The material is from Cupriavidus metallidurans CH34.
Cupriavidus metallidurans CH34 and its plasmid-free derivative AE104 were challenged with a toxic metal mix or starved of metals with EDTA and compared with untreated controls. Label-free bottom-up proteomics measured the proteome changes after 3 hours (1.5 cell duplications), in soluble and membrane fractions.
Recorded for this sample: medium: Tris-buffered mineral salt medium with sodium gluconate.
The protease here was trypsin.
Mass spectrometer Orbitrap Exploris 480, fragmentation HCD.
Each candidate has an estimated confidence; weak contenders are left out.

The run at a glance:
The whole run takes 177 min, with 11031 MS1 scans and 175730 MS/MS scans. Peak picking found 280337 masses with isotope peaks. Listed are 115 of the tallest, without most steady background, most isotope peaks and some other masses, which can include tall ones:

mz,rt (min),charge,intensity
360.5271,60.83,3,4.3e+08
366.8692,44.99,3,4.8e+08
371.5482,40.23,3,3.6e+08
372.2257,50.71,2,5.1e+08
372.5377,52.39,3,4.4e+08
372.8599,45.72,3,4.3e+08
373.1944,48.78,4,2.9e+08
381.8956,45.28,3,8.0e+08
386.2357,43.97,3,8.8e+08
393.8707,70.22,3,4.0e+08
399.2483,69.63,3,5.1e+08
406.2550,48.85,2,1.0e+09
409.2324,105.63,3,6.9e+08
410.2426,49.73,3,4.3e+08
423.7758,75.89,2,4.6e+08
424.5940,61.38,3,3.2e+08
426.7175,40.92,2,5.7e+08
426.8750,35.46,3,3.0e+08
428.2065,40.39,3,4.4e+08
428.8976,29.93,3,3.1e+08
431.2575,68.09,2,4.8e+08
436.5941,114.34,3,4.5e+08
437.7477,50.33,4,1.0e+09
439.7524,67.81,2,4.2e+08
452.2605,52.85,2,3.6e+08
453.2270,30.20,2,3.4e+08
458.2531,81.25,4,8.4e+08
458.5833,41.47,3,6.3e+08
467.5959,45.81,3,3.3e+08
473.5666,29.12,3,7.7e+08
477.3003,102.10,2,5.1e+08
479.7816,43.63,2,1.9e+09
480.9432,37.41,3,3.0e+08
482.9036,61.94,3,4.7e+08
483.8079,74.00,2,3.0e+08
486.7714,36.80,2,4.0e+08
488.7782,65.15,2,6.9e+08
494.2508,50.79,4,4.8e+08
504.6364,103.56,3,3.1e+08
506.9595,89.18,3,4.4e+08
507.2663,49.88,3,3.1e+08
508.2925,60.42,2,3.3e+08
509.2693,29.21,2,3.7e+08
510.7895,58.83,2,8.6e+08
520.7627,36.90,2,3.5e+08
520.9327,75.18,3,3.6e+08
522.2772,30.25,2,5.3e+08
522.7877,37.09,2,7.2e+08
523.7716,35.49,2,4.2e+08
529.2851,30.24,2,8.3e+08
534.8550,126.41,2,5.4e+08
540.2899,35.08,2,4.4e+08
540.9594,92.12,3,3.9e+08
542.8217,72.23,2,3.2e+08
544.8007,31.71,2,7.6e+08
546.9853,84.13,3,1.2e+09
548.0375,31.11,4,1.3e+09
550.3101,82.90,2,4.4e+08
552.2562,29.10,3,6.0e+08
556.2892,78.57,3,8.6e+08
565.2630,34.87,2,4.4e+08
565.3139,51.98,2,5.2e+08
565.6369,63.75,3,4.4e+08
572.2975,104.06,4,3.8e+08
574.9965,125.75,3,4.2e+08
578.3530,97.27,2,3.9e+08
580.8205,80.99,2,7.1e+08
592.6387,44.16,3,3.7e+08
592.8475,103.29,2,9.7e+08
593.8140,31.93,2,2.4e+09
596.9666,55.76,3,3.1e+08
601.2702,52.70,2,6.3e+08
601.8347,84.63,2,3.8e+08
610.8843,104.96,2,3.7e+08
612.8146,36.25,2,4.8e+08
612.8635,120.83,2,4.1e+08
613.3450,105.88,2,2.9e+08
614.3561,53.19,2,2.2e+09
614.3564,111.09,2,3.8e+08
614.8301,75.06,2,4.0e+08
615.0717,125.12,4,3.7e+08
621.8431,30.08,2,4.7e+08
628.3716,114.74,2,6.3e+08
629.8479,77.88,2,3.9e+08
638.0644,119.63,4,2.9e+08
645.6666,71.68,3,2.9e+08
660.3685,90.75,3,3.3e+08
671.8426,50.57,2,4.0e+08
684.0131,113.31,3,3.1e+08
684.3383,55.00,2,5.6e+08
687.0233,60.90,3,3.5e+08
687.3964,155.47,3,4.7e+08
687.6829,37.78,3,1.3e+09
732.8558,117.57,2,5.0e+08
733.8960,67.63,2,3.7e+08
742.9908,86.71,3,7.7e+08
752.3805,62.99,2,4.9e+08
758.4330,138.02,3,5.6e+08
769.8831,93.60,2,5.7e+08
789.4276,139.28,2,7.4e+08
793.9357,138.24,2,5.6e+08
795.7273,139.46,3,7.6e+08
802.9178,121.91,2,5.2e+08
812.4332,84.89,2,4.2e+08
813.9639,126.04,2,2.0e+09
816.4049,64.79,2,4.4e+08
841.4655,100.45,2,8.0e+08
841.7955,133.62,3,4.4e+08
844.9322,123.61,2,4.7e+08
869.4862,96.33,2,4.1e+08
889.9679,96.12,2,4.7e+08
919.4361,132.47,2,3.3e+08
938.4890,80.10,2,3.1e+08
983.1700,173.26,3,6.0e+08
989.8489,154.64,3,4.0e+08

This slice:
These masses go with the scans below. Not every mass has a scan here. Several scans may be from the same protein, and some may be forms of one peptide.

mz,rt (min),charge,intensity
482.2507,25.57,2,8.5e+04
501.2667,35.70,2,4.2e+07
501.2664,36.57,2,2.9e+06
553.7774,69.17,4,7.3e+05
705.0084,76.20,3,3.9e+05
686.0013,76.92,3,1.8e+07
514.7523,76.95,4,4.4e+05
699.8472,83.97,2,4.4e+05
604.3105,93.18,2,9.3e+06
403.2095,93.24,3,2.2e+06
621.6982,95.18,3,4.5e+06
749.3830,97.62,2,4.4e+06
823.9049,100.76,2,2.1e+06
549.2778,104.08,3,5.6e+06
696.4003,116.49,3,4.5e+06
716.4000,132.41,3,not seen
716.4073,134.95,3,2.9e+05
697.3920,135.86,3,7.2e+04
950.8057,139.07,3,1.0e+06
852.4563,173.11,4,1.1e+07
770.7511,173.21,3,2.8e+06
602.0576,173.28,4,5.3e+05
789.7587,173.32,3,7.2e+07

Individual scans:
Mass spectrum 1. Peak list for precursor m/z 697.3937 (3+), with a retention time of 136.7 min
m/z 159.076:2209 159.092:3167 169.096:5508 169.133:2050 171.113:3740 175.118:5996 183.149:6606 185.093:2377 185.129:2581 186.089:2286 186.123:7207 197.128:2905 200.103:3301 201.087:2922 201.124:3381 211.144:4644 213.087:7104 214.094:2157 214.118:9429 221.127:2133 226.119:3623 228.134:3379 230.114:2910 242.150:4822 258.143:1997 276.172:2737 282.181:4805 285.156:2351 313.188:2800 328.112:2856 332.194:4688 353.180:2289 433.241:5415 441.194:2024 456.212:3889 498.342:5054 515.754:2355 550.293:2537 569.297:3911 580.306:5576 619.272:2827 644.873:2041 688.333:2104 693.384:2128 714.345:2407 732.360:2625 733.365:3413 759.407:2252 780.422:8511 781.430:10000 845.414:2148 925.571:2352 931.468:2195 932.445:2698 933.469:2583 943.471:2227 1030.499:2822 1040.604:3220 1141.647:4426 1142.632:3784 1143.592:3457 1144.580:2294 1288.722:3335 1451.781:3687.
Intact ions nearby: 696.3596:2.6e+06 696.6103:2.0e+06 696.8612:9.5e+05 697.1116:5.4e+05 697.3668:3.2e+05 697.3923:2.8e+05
Hits:
1. VNLGVGVYFTDEGKIPLLR (confidence 90%)
Source protein: Aminotransferase (tyrB, Q1LPM2)
Matched peaks: 175.12 -> y(1), 186.12 -> a(2), 214.12 -> b(2), 285.16 -> int. NLG, 313.19 -> int. GVGV, 498.34 -> y(4), 925.57 -> y(8), 1040.60 -> y(9), 1141.65 -> y(10), 1288.72 -> y(11), 1451.78 -> y(12)

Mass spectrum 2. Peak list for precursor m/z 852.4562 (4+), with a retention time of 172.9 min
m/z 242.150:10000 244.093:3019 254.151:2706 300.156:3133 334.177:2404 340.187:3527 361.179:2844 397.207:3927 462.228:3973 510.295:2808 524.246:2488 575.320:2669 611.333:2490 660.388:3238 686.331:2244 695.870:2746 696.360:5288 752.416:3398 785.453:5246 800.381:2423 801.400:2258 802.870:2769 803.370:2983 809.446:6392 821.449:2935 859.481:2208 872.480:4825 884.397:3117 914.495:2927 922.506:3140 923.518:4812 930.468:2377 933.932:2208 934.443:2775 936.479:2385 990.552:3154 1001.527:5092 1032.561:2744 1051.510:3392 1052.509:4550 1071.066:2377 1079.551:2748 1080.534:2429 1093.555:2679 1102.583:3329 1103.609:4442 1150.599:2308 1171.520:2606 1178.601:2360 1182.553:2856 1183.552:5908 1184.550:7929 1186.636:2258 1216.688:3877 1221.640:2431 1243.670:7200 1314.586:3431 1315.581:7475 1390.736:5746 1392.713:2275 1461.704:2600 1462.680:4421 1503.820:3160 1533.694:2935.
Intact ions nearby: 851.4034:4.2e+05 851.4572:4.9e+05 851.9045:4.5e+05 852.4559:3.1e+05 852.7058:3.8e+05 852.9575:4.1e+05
Hits:
1. GYLPIEGIAAYDQAVQTLLFGK[Carbamidomethyl]ESPLITEGR (confidence 40%)
Source protein: Aminotransferase (tyrB, Q1LPM2), if the peptide is right
Matched peaks: 242.15 -> int. GIA, 300.16 -> int. IEG, 334.18 -> b(3), 340.19 -> int. PIE, 361.18 -> y(3), 397.21 -> int. PIEG, 462.23 -> y(4), 510.30 -> int. PIEGI, 575.32 -> y(5), 695.87 -> y(12)++, 752.42 -> y(13)++, 785.45 -> y(7), 859.48 -> y(15)++, 872.48 -> y(8), 914.50 -> b(9), 923.52 -> y(16)++, 1001.53 -> y(9), 1186.64 -> y(10), 1243.67 -> y(11), 1390.74 -> y(12), 1503.82 -> y(13)

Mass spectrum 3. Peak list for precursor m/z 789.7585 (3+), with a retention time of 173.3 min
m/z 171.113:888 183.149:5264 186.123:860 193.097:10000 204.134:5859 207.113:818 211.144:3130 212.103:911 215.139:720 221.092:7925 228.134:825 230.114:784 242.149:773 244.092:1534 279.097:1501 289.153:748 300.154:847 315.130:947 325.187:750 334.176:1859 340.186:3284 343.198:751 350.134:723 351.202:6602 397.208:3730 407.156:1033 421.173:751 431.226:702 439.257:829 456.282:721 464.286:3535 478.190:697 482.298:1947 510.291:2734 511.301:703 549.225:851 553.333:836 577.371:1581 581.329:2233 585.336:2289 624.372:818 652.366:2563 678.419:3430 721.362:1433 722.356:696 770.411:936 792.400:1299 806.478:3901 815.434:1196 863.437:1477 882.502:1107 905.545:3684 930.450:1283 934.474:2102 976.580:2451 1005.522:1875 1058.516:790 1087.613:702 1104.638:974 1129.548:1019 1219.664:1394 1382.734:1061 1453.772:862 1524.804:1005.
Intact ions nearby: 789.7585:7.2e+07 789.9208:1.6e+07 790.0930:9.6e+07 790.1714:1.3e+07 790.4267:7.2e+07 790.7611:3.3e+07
Hits:
1. GYLPIEGIAAYDQAVQTLLFGK (confidence 99%)
Source protein: Aminotransferase (tyrB, Q1LPM2)
Matched peaks: 171.11 -> int. GI, 183.15 -> int. LP-CO, 186.12 -> y(2)-H2O, 193.10 -> a(2), 204.13 -> y(2), 211.14 -> int. LP, 212.10 -> int. QT-H2O, 215.14 -> int. TL, 221.09 -> b(2), 228.13 -> int. VQ, 230.11 -> int. QT, 242.15 -> int. GIA, 244.09 -> int. DQ, 279.10 -> int. YD, 300.15 -> int. IEG, 315.13 -> int. DQA, 325.19 -> int. QTL-H2O, 334.18 -> b(3), 340.19 -> int. PIE, 343.20 -> int. QTL, 350.13 -> int. AYD, 351.20 -> y(3), 397.21 -> int. PIEG, 407.16 -> int. YDQ, 421.17 -> int. AAYD, 431.23 -> b(4), 456.28 -> int. QTLL, 464.29 -> y(4), 478.19 -> int. AYDQ, 510.29 -> int. PIEGI, 577.37 -> y(5), 581.33 -> int. PIEGIA, 678.42 -> y(6), 806.48 -> y(7), 905.55 -> y(8), 976.58 -> y(9), 1087.61 -> y(10)-NH3, 1104.64 -> y(10), 1219.66 -> y(11), 1382.73 -> y(12), 1453.77 -> y(13), 1524.80 -> y(14)

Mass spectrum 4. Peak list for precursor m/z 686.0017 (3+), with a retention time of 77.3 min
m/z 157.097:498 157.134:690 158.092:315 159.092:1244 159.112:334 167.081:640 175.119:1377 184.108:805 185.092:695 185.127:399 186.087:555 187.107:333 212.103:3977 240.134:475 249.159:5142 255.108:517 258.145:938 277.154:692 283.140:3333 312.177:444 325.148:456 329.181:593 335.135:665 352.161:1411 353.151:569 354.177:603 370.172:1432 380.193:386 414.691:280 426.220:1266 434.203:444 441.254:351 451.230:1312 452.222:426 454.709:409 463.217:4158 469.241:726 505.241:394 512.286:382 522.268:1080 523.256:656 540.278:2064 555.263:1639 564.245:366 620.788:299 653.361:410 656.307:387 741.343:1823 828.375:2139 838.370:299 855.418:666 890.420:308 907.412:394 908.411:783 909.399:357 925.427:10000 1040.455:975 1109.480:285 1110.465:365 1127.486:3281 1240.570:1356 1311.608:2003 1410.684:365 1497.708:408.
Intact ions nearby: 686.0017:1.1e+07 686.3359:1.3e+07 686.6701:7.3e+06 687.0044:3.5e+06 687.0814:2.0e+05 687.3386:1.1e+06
Hits:
1. LYPNASVAISDPSWENHR (confidence 99%)
Source protein: Aminotransferase (tyrB, Q1LPM2)
Matched peaks: 157.10 -> int. PS-CO, 157.13 -> int. AI-CO, 158.09 -> y(1)-NH3, 159.09 -> W immonium, 159.11 -> int. SV-CO, 167.08 -> int. PS-H2O, 175.12 -> y(1), 184.11 -> int. PN-CO, 185.09 -> int. PS, 185.13 -> int. AI, 186.09 -> int. NA, 187.11 -> int. SV, 212.10 -> int. PN, 240.13 -> int. ASV-H2O, 249.16 -> a(2), 258.15 -> int. ASV, 277.15 -> b(2), 283.14 -> int. PNA, 312.18 -> y(2), 329.18 -> int. ASVA, 370.17 -> int. PNAS, 414.69 -> y(6)++, 426.22 -> y(3), 463.22 -> y(7)++, 469.24 -> int. PNASV, 540.28 -> int. PNASVA, 555.26 -> y(4), 564.25 -> y(9)++, 620.79 -> y(10)++, 656.31 -> y(11)++, 741.34 -> y(5), 828.38 -> y(6), 890.42 -> y(16)++, 907.41 -> y(7)-H2O, 925.43 -> y(7), 1040.46 -> y(8), 1109.48 -> y(9)-H2O, 1110.47 -> y(9)-NH3, 1127.49 -> y(9), 1240.57 -> y(10), 1311.61 -> y(11), 1410.68 -> y(12), 1497.71 -> y(13)

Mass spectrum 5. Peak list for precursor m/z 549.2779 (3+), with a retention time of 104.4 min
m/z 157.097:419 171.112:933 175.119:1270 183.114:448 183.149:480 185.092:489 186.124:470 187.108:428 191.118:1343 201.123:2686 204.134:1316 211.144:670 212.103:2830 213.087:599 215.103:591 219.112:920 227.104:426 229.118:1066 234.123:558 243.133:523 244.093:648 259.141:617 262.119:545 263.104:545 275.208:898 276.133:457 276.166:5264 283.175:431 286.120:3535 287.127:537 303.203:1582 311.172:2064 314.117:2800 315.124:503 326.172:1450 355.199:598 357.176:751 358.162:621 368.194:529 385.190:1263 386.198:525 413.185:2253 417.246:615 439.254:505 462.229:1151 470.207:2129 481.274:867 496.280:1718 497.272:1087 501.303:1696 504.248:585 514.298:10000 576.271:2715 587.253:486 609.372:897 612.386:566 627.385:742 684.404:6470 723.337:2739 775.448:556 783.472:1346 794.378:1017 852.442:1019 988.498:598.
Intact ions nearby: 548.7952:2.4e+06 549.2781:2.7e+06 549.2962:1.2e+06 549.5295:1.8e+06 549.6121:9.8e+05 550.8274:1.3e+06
Hits:
1. DPILGLNEAFNADTR (confidence 99%)
Source protein: Aminotransferase (tyrB, Q1LPM2)
Matched peaks: 175.12 -> y(1), 185.09 -> a(2), 213.09 -> b(2), 259.14 -> y(2)-NH3, 276.17 -> y(2), 326.17 -> b(3), 357.18 -> int. LNE, 439.25 -> b(4), 462.23 -> y(4), 496.28 -> b(5), 576.27 -> y(5), 723.34 -> y(6), 794.38 -> y(7), 852.44 -> b(8)

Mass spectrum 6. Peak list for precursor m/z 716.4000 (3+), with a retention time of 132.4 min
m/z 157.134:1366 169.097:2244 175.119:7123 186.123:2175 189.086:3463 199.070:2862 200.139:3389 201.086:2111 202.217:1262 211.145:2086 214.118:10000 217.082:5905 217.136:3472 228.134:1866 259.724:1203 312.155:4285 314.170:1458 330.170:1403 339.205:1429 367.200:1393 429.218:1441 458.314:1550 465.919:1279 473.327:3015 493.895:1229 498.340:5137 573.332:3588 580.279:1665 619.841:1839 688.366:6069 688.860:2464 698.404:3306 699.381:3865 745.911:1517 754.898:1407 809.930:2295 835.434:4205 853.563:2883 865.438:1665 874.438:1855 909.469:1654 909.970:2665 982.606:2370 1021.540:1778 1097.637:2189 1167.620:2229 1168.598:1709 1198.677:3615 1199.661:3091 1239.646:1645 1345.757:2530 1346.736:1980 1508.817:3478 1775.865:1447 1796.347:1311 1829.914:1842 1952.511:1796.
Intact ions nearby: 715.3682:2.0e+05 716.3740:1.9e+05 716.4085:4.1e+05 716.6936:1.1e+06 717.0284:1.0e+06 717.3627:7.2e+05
Compared with scan 1, the neutral mass is about 57.02 Da heavier. Recurring here: that scan's b(2), y(1) and y(4). Shifted by that mass: that scan's y(8) to 982.61, y(9) to 1097.64, y(10) to 1198.68, y(11) to 1345.76, y(12) to 1508.82.
Hits:
1. VNLGVGVYFTDEGK[Carbamidomethyl]IPLLR (confidence 70%)
Source protein: Aminotransferase (tyrB, Q1LPM2), if the peptide is right
Matched peaks: 175.12 -> y(1), 186.12 -> a(2), 214.12 -> b(2), 367.20 -> b(4)-NH3, 498.34 -> y(4), 745.91 -> y(12)-H2O++, 754.90 -> y(12)++, 853.56 -> y(7), 865.44 -> b(16)-NH3++, 982.61 -> y(8), 1097.64 -> y(9), 1198.68 -> y(10), 1345.76 -> y(11), 1508.82 -> y(12)

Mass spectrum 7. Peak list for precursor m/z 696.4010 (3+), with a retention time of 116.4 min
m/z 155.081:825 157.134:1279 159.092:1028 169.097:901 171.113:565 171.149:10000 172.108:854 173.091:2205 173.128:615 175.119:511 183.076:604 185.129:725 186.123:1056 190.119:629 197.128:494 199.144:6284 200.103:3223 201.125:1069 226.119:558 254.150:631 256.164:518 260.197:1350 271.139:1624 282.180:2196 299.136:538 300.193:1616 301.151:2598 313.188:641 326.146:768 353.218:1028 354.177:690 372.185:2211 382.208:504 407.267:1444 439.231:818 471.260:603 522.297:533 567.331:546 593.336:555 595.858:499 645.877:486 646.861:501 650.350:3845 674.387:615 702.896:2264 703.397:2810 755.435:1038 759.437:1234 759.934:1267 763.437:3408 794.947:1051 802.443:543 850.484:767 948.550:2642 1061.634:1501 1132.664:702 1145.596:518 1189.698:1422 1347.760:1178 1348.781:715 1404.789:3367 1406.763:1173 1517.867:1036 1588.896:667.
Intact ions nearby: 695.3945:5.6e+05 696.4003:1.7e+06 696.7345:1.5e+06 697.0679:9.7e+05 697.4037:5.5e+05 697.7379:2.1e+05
Hits:
1. VVTAQALGGTGALK[Carbamidomethyl]IGADFLK (confidence 90%)
Source protein: Aminotransferase (tyrB, Q1LPM2)
Matched peaks: 155.08 -> int. TA-H2O, 157.13 -> int. AL-CO, 171.11 -> int. LG, 171.15 -> a(2), 172.11 -> int. AQ-CO, 173.09 -> int. TA, 173.13 -> int. VT-CO, 185.13 -> int. AL, 199.14 -> b(2), 200.10 -> int. AQ, 201.13 -> int. VT, 260.20 -> y(2), 271.14 -> int. AQA, 282.18 -> b(3)-H2O, 300.19 -> b(3), 301.15 -> int. TAQ, 313.19 -> int. QAL, 353.22 -> b(4)-H2O, 372.19 -> int. TAQA, 407.27 -> y(3), 522.30 -> y(4), 593.34 -> y(5), 645.88 -> y(12)++, 650.35 -> y(6), 674.39 -> y(13)++, 702.90 -> y(14)++, 703.40 -> y(14)++ isotope, 759.44 -> y(15)++, 759.93 -> y(15)++ isotope, 763.44 -> y(7), 794.95 -> y(16)++, 850.48 -> y(17)-NH3++, 948.55 -> y(8), 1061.63 -> y(9), 1132.66 -> y(10), 1189.70 -> y(11), 1347.76 -> y(13), 1404.79 -> y(14), 1517.87 -> y(15), 1588.90 -> y(16)

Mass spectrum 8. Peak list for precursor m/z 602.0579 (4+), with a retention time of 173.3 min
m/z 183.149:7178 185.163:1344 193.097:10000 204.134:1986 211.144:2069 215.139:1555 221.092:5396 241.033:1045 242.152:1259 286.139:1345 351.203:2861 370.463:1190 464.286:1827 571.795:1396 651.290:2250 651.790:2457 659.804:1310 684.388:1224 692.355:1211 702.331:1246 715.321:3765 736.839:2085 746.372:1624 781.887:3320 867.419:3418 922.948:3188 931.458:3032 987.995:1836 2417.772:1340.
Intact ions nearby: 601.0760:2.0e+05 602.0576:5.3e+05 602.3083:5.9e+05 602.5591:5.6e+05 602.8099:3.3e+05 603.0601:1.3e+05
Hits:
1. GYLPIEGIAAYDQAVQTLLFGK + a calcium ion in place of two protons (+37.947 Da) (site open) (confidence 40%)
Source protein: Aminotransferase (tyrB, Q1LPM2), if the peptide is right
Matched peaks: 183.15 -> int. LP-CO, 193.10 -> a(2), 204.13 -> y(2), 211.14 -> int. LP, 215.14 -> int. TL, 221.09 -> b(2), 242.15 -> int. GIA, 351.20 -> y(3), 464.29 -> y(4), 702.33 -> y(12)-NH3++, 746.37 -> y(13)++, 781.89 -> y(14)++, 922.95 -> y(17)-NH3++, 931.46 -> y(17)++, 988.00 -> y(18)++

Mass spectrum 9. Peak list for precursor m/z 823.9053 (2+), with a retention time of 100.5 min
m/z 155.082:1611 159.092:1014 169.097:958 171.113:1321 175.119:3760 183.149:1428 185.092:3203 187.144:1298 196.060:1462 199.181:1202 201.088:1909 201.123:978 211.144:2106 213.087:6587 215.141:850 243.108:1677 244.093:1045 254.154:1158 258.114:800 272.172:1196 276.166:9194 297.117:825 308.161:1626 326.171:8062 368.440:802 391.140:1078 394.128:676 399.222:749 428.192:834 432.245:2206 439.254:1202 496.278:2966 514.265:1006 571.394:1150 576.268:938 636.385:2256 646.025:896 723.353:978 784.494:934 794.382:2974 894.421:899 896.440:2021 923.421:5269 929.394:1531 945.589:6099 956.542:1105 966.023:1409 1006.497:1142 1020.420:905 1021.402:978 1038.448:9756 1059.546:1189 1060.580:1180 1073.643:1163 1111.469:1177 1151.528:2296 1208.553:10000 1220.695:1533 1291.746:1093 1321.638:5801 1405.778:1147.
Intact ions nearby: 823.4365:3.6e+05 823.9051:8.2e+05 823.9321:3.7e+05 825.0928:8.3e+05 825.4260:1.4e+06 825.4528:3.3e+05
Relative to scan 5, the neutral mass is about 0.98 Da heavier. Shared peaks include that scan's b(2), b(3), b(4), b(5), y(1), y(2), y(5) and y(7).
Hits:
1. DPILGLN[Deamidated]EAFNADTR (confidence 99%)
Source protein: Aminotransferase (tyrB, Q1LPM2)
Matched peaks: 171.11 -> int. LG, 175.12 -> y(1), 183.15 -> int. PI-CO, 185.09 -> a(2), 201.09 -> int. EA, 211.14 -> int. PI, 213.09 -> b(2), 276.17 -> y(2), 308.16 -> b(3)-H2O, 326.17 -> b(3), 399.22 -> int. LGLN[Deamidated], 439.25 -> b(4), 496.28 -> b(5), 576.27 -> y(5), 794.38 -> y(7), 923.42 -> y(8), 1038.45 -> y(9), 1151.53 -> y(10), 1208.55 -> y(11), 1321.64 -> y(12)

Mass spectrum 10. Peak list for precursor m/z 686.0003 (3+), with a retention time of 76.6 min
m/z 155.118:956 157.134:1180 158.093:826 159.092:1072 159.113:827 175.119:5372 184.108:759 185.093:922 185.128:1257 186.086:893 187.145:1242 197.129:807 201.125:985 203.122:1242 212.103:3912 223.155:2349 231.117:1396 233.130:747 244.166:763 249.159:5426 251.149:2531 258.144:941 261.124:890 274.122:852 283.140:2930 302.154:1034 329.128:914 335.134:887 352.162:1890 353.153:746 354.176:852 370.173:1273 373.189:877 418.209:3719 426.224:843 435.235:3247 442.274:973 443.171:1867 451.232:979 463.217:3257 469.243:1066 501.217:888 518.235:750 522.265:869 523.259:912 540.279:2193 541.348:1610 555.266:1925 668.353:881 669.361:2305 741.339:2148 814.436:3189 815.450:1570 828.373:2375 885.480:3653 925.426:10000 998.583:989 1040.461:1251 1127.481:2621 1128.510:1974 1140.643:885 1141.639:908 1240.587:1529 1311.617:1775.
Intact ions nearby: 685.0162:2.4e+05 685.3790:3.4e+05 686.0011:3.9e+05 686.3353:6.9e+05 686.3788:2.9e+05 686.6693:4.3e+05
Same precursor as scan 4. The peaks in common include scan 4's y(5), y(6), y(7), y(7)++, y(8), y(9), y(10) and y(11).
Hits:
1. LYPNASVAISDPSWENHR (confidence 99%)
Source protein: Aminotransferase (tyrB, Q1LPM2)
Matched peaks: 158.09 -> y(1)-NH3, 159.09 -> W immonium, 175.12 -> y(1), 249.16 -> a(2), 258.14 -> int. ASV, 283.14 -> int. PNA, 370.17 -> int. PNAS, 426.22 -> y(3), 463.22 -> y(7)++, 469.24 -> int. PNASV, 540.28 -> int. PNASVA, 555.27 -> y(4), 741.34 -> y(5), 828.37 -> y(6), 925.43 -> y(7), 1040.46 -> y(8), 1127.48 -> y(9), 1240.59 -> y(10), 1311.62 -> y(11)

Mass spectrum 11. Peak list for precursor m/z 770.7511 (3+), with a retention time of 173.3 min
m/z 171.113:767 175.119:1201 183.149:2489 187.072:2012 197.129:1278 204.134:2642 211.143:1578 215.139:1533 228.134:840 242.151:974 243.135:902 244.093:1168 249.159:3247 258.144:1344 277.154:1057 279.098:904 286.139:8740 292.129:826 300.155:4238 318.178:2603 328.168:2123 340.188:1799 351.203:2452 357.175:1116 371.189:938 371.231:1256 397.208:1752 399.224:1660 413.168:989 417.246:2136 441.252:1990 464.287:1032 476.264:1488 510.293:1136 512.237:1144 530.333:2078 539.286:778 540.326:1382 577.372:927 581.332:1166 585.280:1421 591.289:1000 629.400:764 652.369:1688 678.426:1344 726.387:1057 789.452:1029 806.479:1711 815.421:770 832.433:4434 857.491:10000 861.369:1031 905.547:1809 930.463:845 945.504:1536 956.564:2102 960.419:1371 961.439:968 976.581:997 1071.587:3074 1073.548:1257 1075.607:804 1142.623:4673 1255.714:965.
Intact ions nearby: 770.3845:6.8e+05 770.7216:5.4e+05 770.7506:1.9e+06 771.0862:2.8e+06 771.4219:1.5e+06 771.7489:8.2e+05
Compared with scan 3, this peptide measures about 57.02 Da lighter. The peaks in common include that scan's y(2), y(3), y(4), y(5), y(6), y(7), y(8) and y(9). Moved by the same mass: that scan's b(3) to 277.15 (b(2) here).
Hits:
1. YLPIEGIAAYDQAVQTLLFGK (confidence 99%)
Source protein: Aminotransferase (tyrB, Q1LPM2)
Matched peaks: 204.13 -> y(2), 242.15 -> int. GIA, 249.16 -> a(2), 277.15 -> b(2), 300.16 -> int. IEG, 340.19 -> int. PIE, 351.20 -> y(3), 397.21 -> int. PIEG, 464.29 -> y(4), 510.29 -> int. PIEGI, 577.37 -> y(5), 581.33 -> int. PIEGIA, 678.43 -> y(6), 789.45 -> y(7)-NH3, 806.48 -> y(7), 905.55 -> y(8), 976.58 -> y(9)

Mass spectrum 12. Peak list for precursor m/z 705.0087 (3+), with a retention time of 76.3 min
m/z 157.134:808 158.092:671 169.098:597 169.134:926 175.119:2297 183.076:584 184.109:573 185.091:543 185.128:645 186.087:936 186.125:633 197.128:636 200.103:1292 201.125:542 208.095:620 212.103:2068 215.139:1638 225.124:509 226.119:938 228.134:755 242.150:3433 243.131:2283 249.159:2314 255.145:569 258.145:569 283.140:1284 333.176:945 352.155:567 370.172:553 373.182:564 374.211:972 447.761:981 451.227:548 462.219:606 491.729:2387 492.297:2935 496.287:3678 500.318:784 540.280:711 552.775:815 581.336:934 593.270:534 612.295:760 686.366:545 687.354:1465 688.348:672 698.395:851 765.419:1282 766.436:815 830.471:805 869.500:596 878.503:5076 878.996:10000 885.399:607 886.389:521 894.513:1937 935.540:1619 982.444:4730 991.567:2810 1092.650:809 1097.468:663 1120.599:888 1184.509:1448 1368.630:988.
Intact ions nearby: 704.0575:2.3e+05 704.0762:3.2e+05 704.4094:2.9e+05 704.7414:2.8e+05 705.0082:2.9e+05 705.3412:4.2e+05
Hits:
1. LYPNASVAISDPSWENH[Carbamidomethyl]R (confidence 35%)
Source protein: Aminotransferase (tyrB, Q1LPM2), if the peptide is right
Matched peaks: 158.09 -> y(1)-NH3, 175.12 -> y(1), 249.16 -> a(2), 258.15 -> int. ASV, 283.14 -> int. PNA, 370.17 -> int. PNAS, 374.21 -> b(3), 491.73 -> y(7)++, 540.28 -> int. PNASVA, 612.30 -> y(4), 885.40 -> y(6), 982.44 -> y(7), 1097.47 -> y(8), 1184.51 -> y(9), 1368.63 -> y(11)

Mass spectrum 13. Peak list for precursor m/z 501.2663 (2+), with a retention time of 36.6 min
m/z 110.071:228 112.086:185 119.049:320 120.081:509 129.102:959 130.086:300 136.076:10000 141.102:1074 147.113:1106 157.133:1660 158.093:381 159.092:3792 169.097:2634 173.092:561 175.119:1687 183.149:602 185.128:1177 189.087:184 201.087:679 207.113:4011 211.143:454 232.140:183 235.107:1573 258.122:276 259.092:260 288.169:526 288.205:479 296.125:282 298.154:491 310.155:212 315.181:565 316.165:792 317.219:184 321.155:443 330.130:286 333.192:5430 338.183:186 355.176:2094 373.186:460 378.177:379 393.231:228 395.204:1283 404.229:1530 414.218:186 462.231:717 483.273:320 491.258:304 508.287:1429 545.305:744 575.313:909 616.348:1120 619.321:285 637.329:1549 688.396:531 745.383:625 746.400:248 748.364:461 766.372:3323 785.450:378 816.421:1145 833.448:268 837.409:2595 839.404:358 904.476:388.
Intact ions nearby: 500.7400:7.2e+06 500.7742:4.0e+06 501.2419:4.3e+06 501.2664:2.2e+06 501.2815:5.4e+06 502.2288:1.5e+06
Hits:
1. ESPLITEGR (confidence 85%)
Source protein: Aminotransferase (tyrB, Q1LPM2)
Matched peaks: 112.09 -> R-NH3 immonium, 158.09 -> y(1)-NH3, 175.12 -> y(1), 189.09 -> a(2), 232.14 -> y(2), 296.13 -> b(3)-H2O, 393.23 -> y(7)++, 462.23 -> y(4), 575.31 -> y(5), 688.40 -> y(6), 785.45 -> y(7)
Probable co-eluting peptide: YAEELGYR, 2+, precursor 500.74. Ions: 235.11 -> b(2), 338.18 -> y(2), 395.20 -> y(3), 508.29 -> y(4), 637.33 -> y(5), 766.37 -> y(6), 837.41 -> y(7)

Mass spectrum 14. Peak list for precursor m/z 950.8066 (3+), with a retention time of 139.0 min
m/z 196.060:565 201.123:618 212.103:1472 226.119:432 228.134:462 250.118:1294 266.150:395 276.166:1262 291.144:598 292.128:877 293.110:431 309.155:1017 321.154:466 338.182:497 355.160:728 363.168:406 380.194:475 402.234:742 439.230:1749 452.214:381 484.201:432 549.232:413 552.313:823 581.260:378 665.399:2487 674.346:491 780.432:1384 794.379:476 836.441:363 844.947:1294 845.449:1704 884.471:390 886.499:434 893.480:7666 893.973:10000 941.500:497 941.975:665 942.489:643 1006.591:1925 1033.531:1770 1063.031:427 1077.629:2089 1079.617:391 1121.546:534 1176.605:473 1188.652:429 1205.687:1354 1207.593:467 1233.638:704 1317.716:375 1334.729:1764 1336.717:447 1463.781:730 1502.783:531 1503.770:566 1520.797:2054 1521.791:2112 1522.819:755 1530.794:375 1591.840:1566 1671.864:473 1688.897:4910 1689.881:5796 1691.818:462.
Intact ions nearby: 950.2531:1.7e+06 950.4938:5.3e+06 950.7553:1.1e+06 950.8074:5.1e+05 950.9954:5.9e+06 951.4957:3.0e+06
Hits:
1. SLFSAVEM[Oxidation]APRDPILGLNEAFNADTR (confidence 60%)
2. PPGGASTSAATTPQSDKPARPVQDMPSAK (confidence 10%)
The evidence is split between these peptides.
Source protein: Aminotransferase (tyrB, Q1LPM2), if the peptide is right
Matched peaks for the leading candidate: 201.12 -> b(2), 276.17 -> y(2), 794.38 -> y(7), 1530.79 -> y(14)
Probable co-eluting peptide: NPPAGEEQALLDLITYR, 2+, precursor 950.49. Ions: 212.10 -> b(2), 309.16 -> b(3), 338.18 -> y(2), 380.19 -> b(4), 439.23 -> y(3), 552.31 -> y(4), 665.40 -> y(5), 1006.59 -> y(8), 1077.63 -> y(9), 1205.69 -> y(10), 1334.73 -> y(11), 1463.78 -> y(12), 1520.80 -> y(13), 1591.84 -> y(14)

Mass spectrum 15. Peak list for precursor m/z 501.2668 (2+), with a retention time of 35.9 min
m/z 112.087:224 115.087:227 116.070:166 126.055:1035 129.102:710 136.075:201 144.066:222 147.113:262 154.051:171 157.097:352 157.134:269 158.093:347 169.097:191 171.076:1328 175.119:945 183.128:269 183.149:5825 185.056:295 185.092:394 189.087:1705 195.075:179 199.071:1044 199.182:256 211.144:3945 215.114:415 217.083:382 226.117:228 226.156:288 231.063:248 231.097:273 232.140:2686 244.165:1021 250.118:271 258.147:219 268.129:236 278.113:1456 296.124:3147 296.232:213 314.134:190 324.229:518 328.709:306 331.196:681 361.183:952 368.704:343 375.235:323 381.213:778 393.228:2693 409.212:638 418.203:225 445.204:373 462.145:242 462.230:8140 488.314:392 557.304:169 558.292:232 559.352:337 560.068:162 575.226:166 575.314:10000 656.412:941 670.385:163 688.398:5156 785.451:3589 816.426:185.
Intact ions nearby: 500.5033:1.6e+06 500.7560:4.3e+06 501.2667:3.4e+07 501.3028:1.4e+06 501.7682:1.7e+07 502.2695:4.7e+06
Same precursor as scan 13. The peaks in common include scan 13's y(1), y(2), y(4), y(5), y(6), y(7) and y(7)++.
Hits:
1. ESPLITEGR (confidence 99%)
Source protein: Aminotransferase (tyrB, Q1LPM2)
Matched peaks: 112.09 -> R-NH3 immonium, 157.10 -> int. SP-CO, 158.09 -> y(1)-NH3, 175.12 -> y(1), 183.15 -> int. PL-CO, 185.09 -> int. SP, 189.09 -> a(2), 199.07 -> b(2)-H2O, 211.14 -> int. PL, 215.11 -> y(2)-NH3, 217.08 -> b(2), 231.10 -> int. TE, 232.14 -> y(2), 296.12 -> b(3)-H2O, 314.13 -> b(3), 324.23 -> int. PLI, 361.18 -> y(3), 393.23 -> y(7)++, 409.21 -> b(4)-H2O, 445.20 -> y(4)-NH3, 462.23 -> y(4), 557.30 -> y(5)-H2O, 558.29 -> y(5)-NH3, 575.31 -> y(5), 670.39 -> y(6)-H2O, 688.40 -> y(6), 785.45 -> y(7)

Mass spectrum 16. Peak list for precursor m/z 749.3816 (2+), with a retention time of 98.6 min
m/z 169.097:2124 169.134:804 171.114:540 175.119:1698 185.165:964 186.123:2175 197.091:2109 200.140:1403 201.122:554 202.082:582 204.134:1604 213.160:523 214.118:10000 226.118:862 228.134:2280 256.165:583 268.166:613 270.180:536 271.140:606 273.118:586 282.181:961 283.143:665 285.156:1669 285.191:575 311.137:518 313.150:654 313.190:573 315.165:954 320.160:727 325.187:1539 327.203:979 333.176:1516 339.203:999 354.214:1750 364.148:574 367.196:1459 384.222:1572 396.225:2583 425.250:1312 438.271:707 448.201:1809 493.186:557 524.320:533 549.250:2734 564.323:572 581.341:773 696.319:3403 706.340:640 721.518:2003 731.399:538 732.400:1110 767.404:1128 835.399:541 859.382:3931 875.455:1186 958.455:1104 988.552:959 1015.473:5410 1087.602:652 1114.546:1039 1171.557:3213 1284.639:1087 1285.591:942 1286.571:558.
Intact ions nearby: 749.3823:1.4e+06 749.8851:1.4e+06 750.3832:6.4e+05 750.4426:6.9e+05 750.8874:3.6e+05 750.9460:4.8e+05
Relative to scan 1, the neutral mass is about 592.41 Da lighter. The peaks in common include that scan's b(2). Shifted by that mass: scan 1's y(9) to 448.20 (y(4) here), y(10) to 549.25 (y(5) here), y(11) to 696.32 (y(6) here), y(12) to 859.38 (y(7) here).
Hits:
1. VNLGVGVYFTDEGK (confidence 99%)
Source protein: Aminotransferase (tyrB, Q1LPM2)
Matched peaks: 171.11 -> int. LG, 186.12 -> a(2), 197.09 -> b(2)-NH3, 200.14 -> int. NL-CO, 204.13 -> y(2), 214.12 -> b(2), 228.13 -> int. NL, 256.17 -> int. VGV, 270.18 -> int. LGV, 283.14 -> int. YF-CO, 285.16 -> int. NLG, 311.14 -> int. YF, 315.17 -> y(3)-H2O, 320.16 -> int. GVY, 327.20 -> b(3), 333.18 -> y(3), 364.15 -> int. FTD, 367.20 -> b(4)-NH3, 384.22 -> b(4), 448.20 -> y(4), 549.25 -> y(5), 696.32 -> y(6), 859.38 -> y(7), 958.46 -> y(8), 1015.47 -> y(9), 1114.55 -> y(10), 1171.56 -> y(11), 1284.64 -> y(12)

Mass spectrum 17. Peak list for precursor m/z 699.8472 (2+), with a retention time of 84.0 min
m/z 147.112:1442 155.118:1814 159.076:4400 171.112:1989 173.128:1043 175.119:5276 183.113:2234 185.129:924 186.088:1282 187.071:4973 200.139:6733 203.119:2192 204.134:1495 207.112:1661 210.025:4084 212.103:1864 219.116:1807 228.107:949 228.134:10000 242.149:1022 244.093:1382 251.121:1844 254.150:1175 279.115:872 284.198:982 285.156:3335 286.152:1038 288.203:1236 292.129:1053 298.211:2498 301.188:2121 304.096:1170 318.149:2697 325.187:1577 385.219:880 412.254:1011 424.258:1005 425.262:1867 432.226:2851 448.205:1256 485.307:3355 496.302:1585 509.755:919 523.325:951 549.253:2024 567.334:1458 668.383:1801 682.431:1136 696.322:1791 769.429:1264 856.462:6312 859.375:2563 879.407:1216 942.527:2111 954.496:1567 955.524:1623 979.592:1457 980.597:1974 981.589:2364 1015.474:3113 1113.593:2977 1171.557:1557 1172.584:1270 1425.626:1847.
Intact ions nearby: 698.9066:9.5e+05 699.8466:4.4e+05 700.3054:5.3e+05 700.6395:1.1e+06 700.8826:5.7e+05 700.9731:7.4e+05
Compared with scan 16, the neutral mass is about 99.07 Da lighter. Shared peaks include scan 16's y(2), y(4), y(5), y(6), y(7), y(9) and y(11). Shifted by that mass: that scan's b(3) to 228.13 (b(2) here), b(4) to 285.16 (b(3) here).
Hits:
1. NLGVGVYFTDEGK (confidence 99%)
Source protein: Aminotransferase (tyrB, Q1LPM2)
Matched peaks: 147.11 -> y(1), 200.14 -> a(2), 204.13 -> y(2), 228.13 -> b(2), 285.16 -> b(3), 448.21 -> y(4), 549.25 -> y(5), 696.32 -> y(6), 859.38 -> y(7), 1015.47 -> y(9), 1171.56 -> y(11)

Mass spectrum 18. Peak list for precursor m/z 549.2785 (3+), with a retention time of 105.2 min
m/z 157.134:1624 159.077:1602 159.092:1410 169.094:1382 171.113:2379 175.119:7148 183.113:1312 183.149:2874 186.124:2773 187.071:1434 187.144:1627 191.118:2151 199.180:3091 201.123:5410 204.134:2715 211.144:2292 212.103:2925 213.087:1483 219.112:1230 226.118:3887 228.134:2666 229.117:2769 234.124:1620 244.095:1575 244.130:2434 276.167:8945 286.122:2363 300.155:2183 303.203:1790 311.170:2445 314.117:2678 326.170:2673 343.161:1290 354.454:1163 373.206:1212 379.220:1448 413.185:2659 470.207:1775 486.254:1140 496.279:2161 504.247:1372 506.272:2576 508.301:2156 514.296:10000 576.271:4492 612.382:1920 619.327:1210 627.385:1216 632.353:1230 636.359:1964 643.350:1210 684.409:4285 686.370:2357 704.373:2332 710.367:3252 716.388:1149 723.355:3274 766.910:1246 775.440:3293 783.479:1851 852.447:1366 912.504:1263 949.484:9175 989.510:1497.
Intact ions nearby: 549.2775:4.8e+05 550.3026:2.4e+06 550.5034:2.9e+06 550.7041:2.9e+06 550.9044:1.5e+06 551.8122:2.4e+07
Same precursor as scan 5. Shared peaks include that scan's b(2), b(3), b(5), b(8), y(1), y(2) and y(5).
Hits:
1. DPILGLNEAFNADTR (confidence 99%)
Source protein: Aminotransferase (tyrB, Q1LPM2)
Matched peaks: 175.12 -> y(1), 213.09 -> b(2), 276.17 -> y(2), 326.17 -> b(3), 496.28 -> b(5), 576.27 -> y(5), 852.45 -> b(8)

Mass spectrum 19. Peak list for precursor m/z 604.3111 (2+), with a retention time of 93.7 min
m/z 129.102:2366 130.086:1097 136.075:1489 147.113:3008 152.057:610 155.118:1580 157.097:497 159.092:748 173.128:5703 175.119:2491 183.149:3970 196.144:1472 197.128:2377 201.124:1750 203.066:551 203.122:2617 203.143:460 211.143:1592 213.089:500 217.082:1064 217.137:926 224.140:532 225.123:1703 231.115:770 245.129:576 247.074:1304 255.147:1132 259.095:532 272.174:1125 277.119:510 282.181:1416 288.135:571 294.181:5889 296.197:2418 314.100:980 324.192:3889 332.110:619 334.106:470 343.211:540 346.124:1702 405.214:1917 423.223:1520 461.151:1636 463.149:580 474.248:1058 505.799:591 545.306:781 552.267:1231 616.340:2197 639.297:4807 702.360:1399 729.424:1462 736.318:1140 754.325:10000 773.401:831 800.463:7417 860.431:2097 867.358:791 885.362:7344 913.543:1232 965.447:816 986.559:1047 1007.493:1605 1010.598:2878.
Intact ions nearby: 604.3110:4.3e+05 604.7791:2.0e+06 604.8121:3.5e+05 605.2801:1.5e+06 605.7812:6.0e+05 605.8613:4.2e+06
Hits:
1. SLFSAVEMAPR (confidence 99%)
Source protein: Aminotransferase (tyrB, Q1LPM2)
Matched peaks: 173.13 -> a(2), 175.12 -> y(1), 201.12 -> b(2), 255.15 -> y(2)-NH3, 272.17 -> y(2), 343.21 -> y(3), 474.25 -> y(4), 702.36 -> y(6), 773.40 -> y(7), 860.43 -> y(8), 1007.49 -> y(9)

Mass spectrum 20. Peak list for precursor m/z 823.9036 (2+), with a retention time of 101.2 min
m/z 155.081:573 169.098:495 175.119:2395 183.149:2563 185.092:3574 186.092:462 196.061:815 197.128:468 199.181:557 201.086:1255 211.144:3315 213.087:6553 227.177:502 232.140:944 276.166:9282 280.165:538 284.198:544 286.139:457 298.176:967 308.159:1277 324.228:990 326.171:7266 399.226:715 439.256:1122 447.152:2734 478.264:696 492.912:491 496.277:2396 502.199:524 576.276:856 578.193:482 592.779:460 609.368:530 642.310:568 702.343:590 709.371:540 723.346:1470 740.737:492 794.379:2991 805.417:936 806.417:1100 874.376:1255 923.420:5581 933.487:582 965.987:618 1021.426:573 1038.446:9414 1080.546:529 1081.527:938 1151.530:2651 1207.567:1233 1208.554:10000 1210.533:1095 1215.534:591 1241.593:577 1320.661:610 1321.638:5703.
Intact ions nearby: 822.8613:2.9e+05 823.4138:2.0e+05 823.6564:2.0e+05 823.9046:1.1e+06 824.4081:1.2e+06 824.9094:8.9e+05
The same precursor as scan 9. Shared peaks include scan 9's y(2), y(5), y(7), y(8), y(9), y(10), y(11) and y(12).
Hits:
1. DPILGLN[Deamidated]EAFNADTR (confidence 99%)
Source protein: Aminotransferase (tyrB, Q1LPM2)
Matched peaks: 175.12 -> y(1), 183.15 -> int. PI-CO, 185.09 -> a(2), 199.18 -> int. IL-CO, 201.09 -> int. EA, 211.14 -> int. PI, 213.09 -> b(2), 227.18 -> int. IL, 276.17 -> y(2), 284.20 -> int. ILG, 286.14 -> int. GLN[Deamidated], 298.18 -> a(3), 308.16 -> b(3)-H2O, 324.23 -> int. PIL, 326.17 -> b(3), 399.23 -> int. LGLN[Deamidated], 439.26 -> b(4), 478.26 -> b(5)-H2O, 496.28 -> b(5), 576.28 -> y(5), 723.35 -> y(6), 794.38 -> y(7), 923.42 -> y(8), 1021.43 -> y(9)-NH3, 1038.45 -> y(9), 1151.53 -> y(10), 1208.55 -> y(11), 1321.64 -> y(12)

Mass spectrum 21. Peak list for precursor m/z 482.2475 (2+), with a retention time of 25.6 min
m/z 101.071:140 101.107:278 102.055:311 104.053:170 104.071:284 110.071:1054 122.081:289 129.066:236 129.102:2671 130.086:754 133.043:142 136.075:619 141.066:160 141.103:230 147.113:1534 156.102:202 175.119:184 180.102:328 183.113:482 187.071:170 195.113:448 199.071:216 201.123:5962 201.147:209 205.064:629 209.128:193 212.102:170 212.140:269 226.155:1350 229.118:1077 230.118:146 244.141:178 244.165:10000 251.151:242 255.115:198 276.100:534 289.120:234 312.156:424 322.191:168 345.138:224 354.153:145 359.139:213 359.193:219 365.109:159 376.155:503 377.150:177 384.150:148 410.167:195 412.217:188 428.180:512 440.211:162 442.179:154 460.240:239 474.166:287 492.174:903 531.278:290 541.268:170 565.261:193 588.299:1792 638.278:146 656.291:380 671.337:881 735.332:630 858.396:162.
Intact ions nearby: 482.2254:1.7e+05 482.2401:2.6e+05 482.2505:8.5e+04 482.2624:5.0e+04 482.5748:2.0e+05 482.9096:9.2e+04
Hits: unassigned
Part of the spectrum fits: DLM[Oxidation]GATDPK, 2+, precursor 482.23. Ions: 147.11 -> y(1), 229.12 -> b(2), 244.17 -> y(2), 359.19 -> y(3), 376.16 -> b(3), 460.24 -> y(4), 531.28 -> y(5), 588.30 -> y(6), 735.33 -> y(7)

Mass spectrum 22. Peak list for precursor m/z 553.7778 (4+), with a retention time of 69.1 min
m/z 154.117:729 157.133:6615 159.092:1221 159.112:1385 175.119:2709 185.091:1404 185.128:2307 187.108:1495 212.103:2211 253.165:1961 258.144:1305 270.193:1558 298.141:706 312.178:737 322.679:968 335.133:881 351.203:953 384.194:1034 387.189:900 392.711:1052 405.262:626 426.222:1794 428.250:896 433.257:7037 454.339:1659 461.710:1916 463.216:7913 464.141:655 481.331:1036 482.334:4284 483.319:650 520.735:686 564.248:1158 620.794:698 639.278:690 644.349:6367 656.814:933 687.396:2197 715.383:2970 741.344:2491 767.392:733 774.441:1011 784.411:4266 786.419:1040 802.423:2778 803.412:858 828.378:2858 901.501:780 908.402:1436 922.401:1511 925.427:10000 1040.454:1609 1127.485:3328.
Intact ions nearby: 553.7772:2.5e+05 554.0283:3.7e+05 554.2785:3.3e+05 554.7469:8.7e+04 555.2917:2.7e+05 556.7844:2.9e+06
Relative to scan 4, this peptide measures about 156.10 Da heavier. Recurring here: that scan's y(5), y(6), y(7), y(7)++, y(8), y(9), y(9)++ and y(10)++. Shifted by that mass: that scan's b(2) to 433.26 (b(3) here).
Hits:
1. RLYPNASVAISDPSWENHR (confidence 99%)
Source protein: Aminotransferase (tyrB, Q1LPM2)
Matched peaks: 157.13 -> int. AI-CO, 159.09 -> W immonium, 159.11 -> int. SV-CO, 175.12 -> y(1), 185.09 -> int. PS, 185.13 -> int. AI, 187.11 -> int. SV, 212.10 -> int. PN, 253.17 -> b(2)-NH3, 258.14 -> int. ASV, 270.19 -> b(2), 312.18 -> y(2), 322.68 -> b(5)++, 387.19 -> int. AISD, 392.71 -> b(7)-H2O++, 405.26 -> a(3), 426.22 -> y(3), 433.26 -> b(3), 463.22 -> y(7)++, 520.74 -> y(8)++, 564.25 -> y(9)++, 620.79 -> y(10)++, 644.35 -> b(5), 687.40 -> a(6), 715.38 -> b(6), 741.34 -> y(5), 784.41 -> b(7)-H2O, 802.42 -> b(7), 828.38 -> y(6), 901.50 -> b(8), 908.40 -> y(7)-NH3, 925.43 -> y(7), 1040.45 -> y(8), 1127.49 -> y(9)

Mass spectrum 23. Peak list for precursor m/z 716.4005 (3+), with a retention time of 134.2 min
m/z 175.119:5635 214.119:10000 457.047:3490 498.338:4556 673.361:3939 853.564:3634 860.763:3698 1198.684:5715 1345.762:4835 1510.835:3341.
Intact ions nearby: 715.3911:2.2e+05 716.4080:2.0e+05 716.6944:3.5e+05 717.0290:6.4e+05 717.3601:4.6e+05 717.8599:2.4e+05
Hits:
1. VNLGVGVYFTDEGK[Carbamidomethyl]IPLLR (confidence 40%)
Source protein: Aminotransferase (tyrB, Q1LPM2), if the peptide is right
Matched peaks: 175.12 -> y(1), 214.12 -> b(2), 498.34 -> y(4), 853.56 -> y(7), 1198.68 -> y(10), 1345.76 -> y(11)

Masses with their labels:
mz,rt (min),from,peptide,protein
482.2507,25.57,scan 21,unlabelled,-
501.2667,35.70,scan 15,ESPLITEGR,tyrB
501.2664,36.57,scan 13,ESPLITEGR,tyrB
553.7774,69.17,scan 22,RLYPNASVAISDPSWENHR,tyrB
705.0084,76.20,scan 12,LYPNASVAISDPSWENH[Carbamidomethyl]R (only a guess),"tyrB, if the peptide is right"
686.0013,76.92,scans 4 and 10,LYPNASVAISDPSWENHR,tyrB
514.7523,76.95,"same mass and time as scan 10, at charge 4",LYPNASVAISDPSWENHR,tyrB
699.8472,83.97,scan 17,NLGVGVYFTDEGK,tyrB
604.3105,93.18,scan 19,SLFSAVEMAPR,tyrB
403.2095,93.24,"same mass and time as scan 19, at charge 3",SLFSAVEMAPR,tyrB
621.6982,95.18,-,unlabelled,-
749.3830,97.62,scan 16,VNLGVGVYFTDEGK,tyrB
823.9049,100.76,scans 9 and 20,DPILGLN[Deamidated]EAFNADTR,tyrB
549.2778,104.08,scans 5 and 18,DPILGLNEAFNADTR,tyrB
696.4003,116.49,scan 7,VVTAQALGGTGALK[Carbamidomethyl]IGADFLK,tyrB
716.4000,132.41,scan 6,VNLGVGVYFTDEGK[Carbamidomethyl]IPLLR (uncertain),"tyrB, if the peptide is right"
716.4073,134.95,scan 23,VNLGVGVYFTDEGK[Carbamidomethyl]IPLLR (only a guess),"tyrB, if the peptide is right"
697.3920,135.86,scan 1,VNLGVGVYFTDEGKIPLLR,tyrB
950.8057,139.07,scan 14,SLFSAVEM[Oxidation]APRDPILGLNEAFNADTR (uncertain),"tyrB, if the peptide is right"
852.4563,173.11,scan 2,GYLPIEGIAAYDQAVQTLLFGK[Carbamidomethyl]ESPLITEGR (only a guess),"tyrB, if the peptide is right"
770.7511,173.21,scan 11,YLPIEGIAAYDQAVQTLLFGK,tyrB
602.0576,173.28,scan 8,GYLPIEGIAAYDQAVQTLLFGK with a calcium ion in place of two protons (+37.947 Da); the site is not settled (only a guess),"tyrB, if the peptide is right"
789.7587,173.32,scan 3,GYLPIEGIAAYDQAVQTLLFGK,tyrB

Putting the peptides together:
- Scans 1, 3, 4, 5, 7, 9, 10, 11, 13, 15, 16, 17, 18, 19, 20 and 22: 11 peptides of Aminotransferase (tyrB, Q1LPM2). These scans cover residues 2-27, 31-49 and 66-136 of its 398 residues. Scans 2, 6, 8, 12, 14 and 23 may belong here too.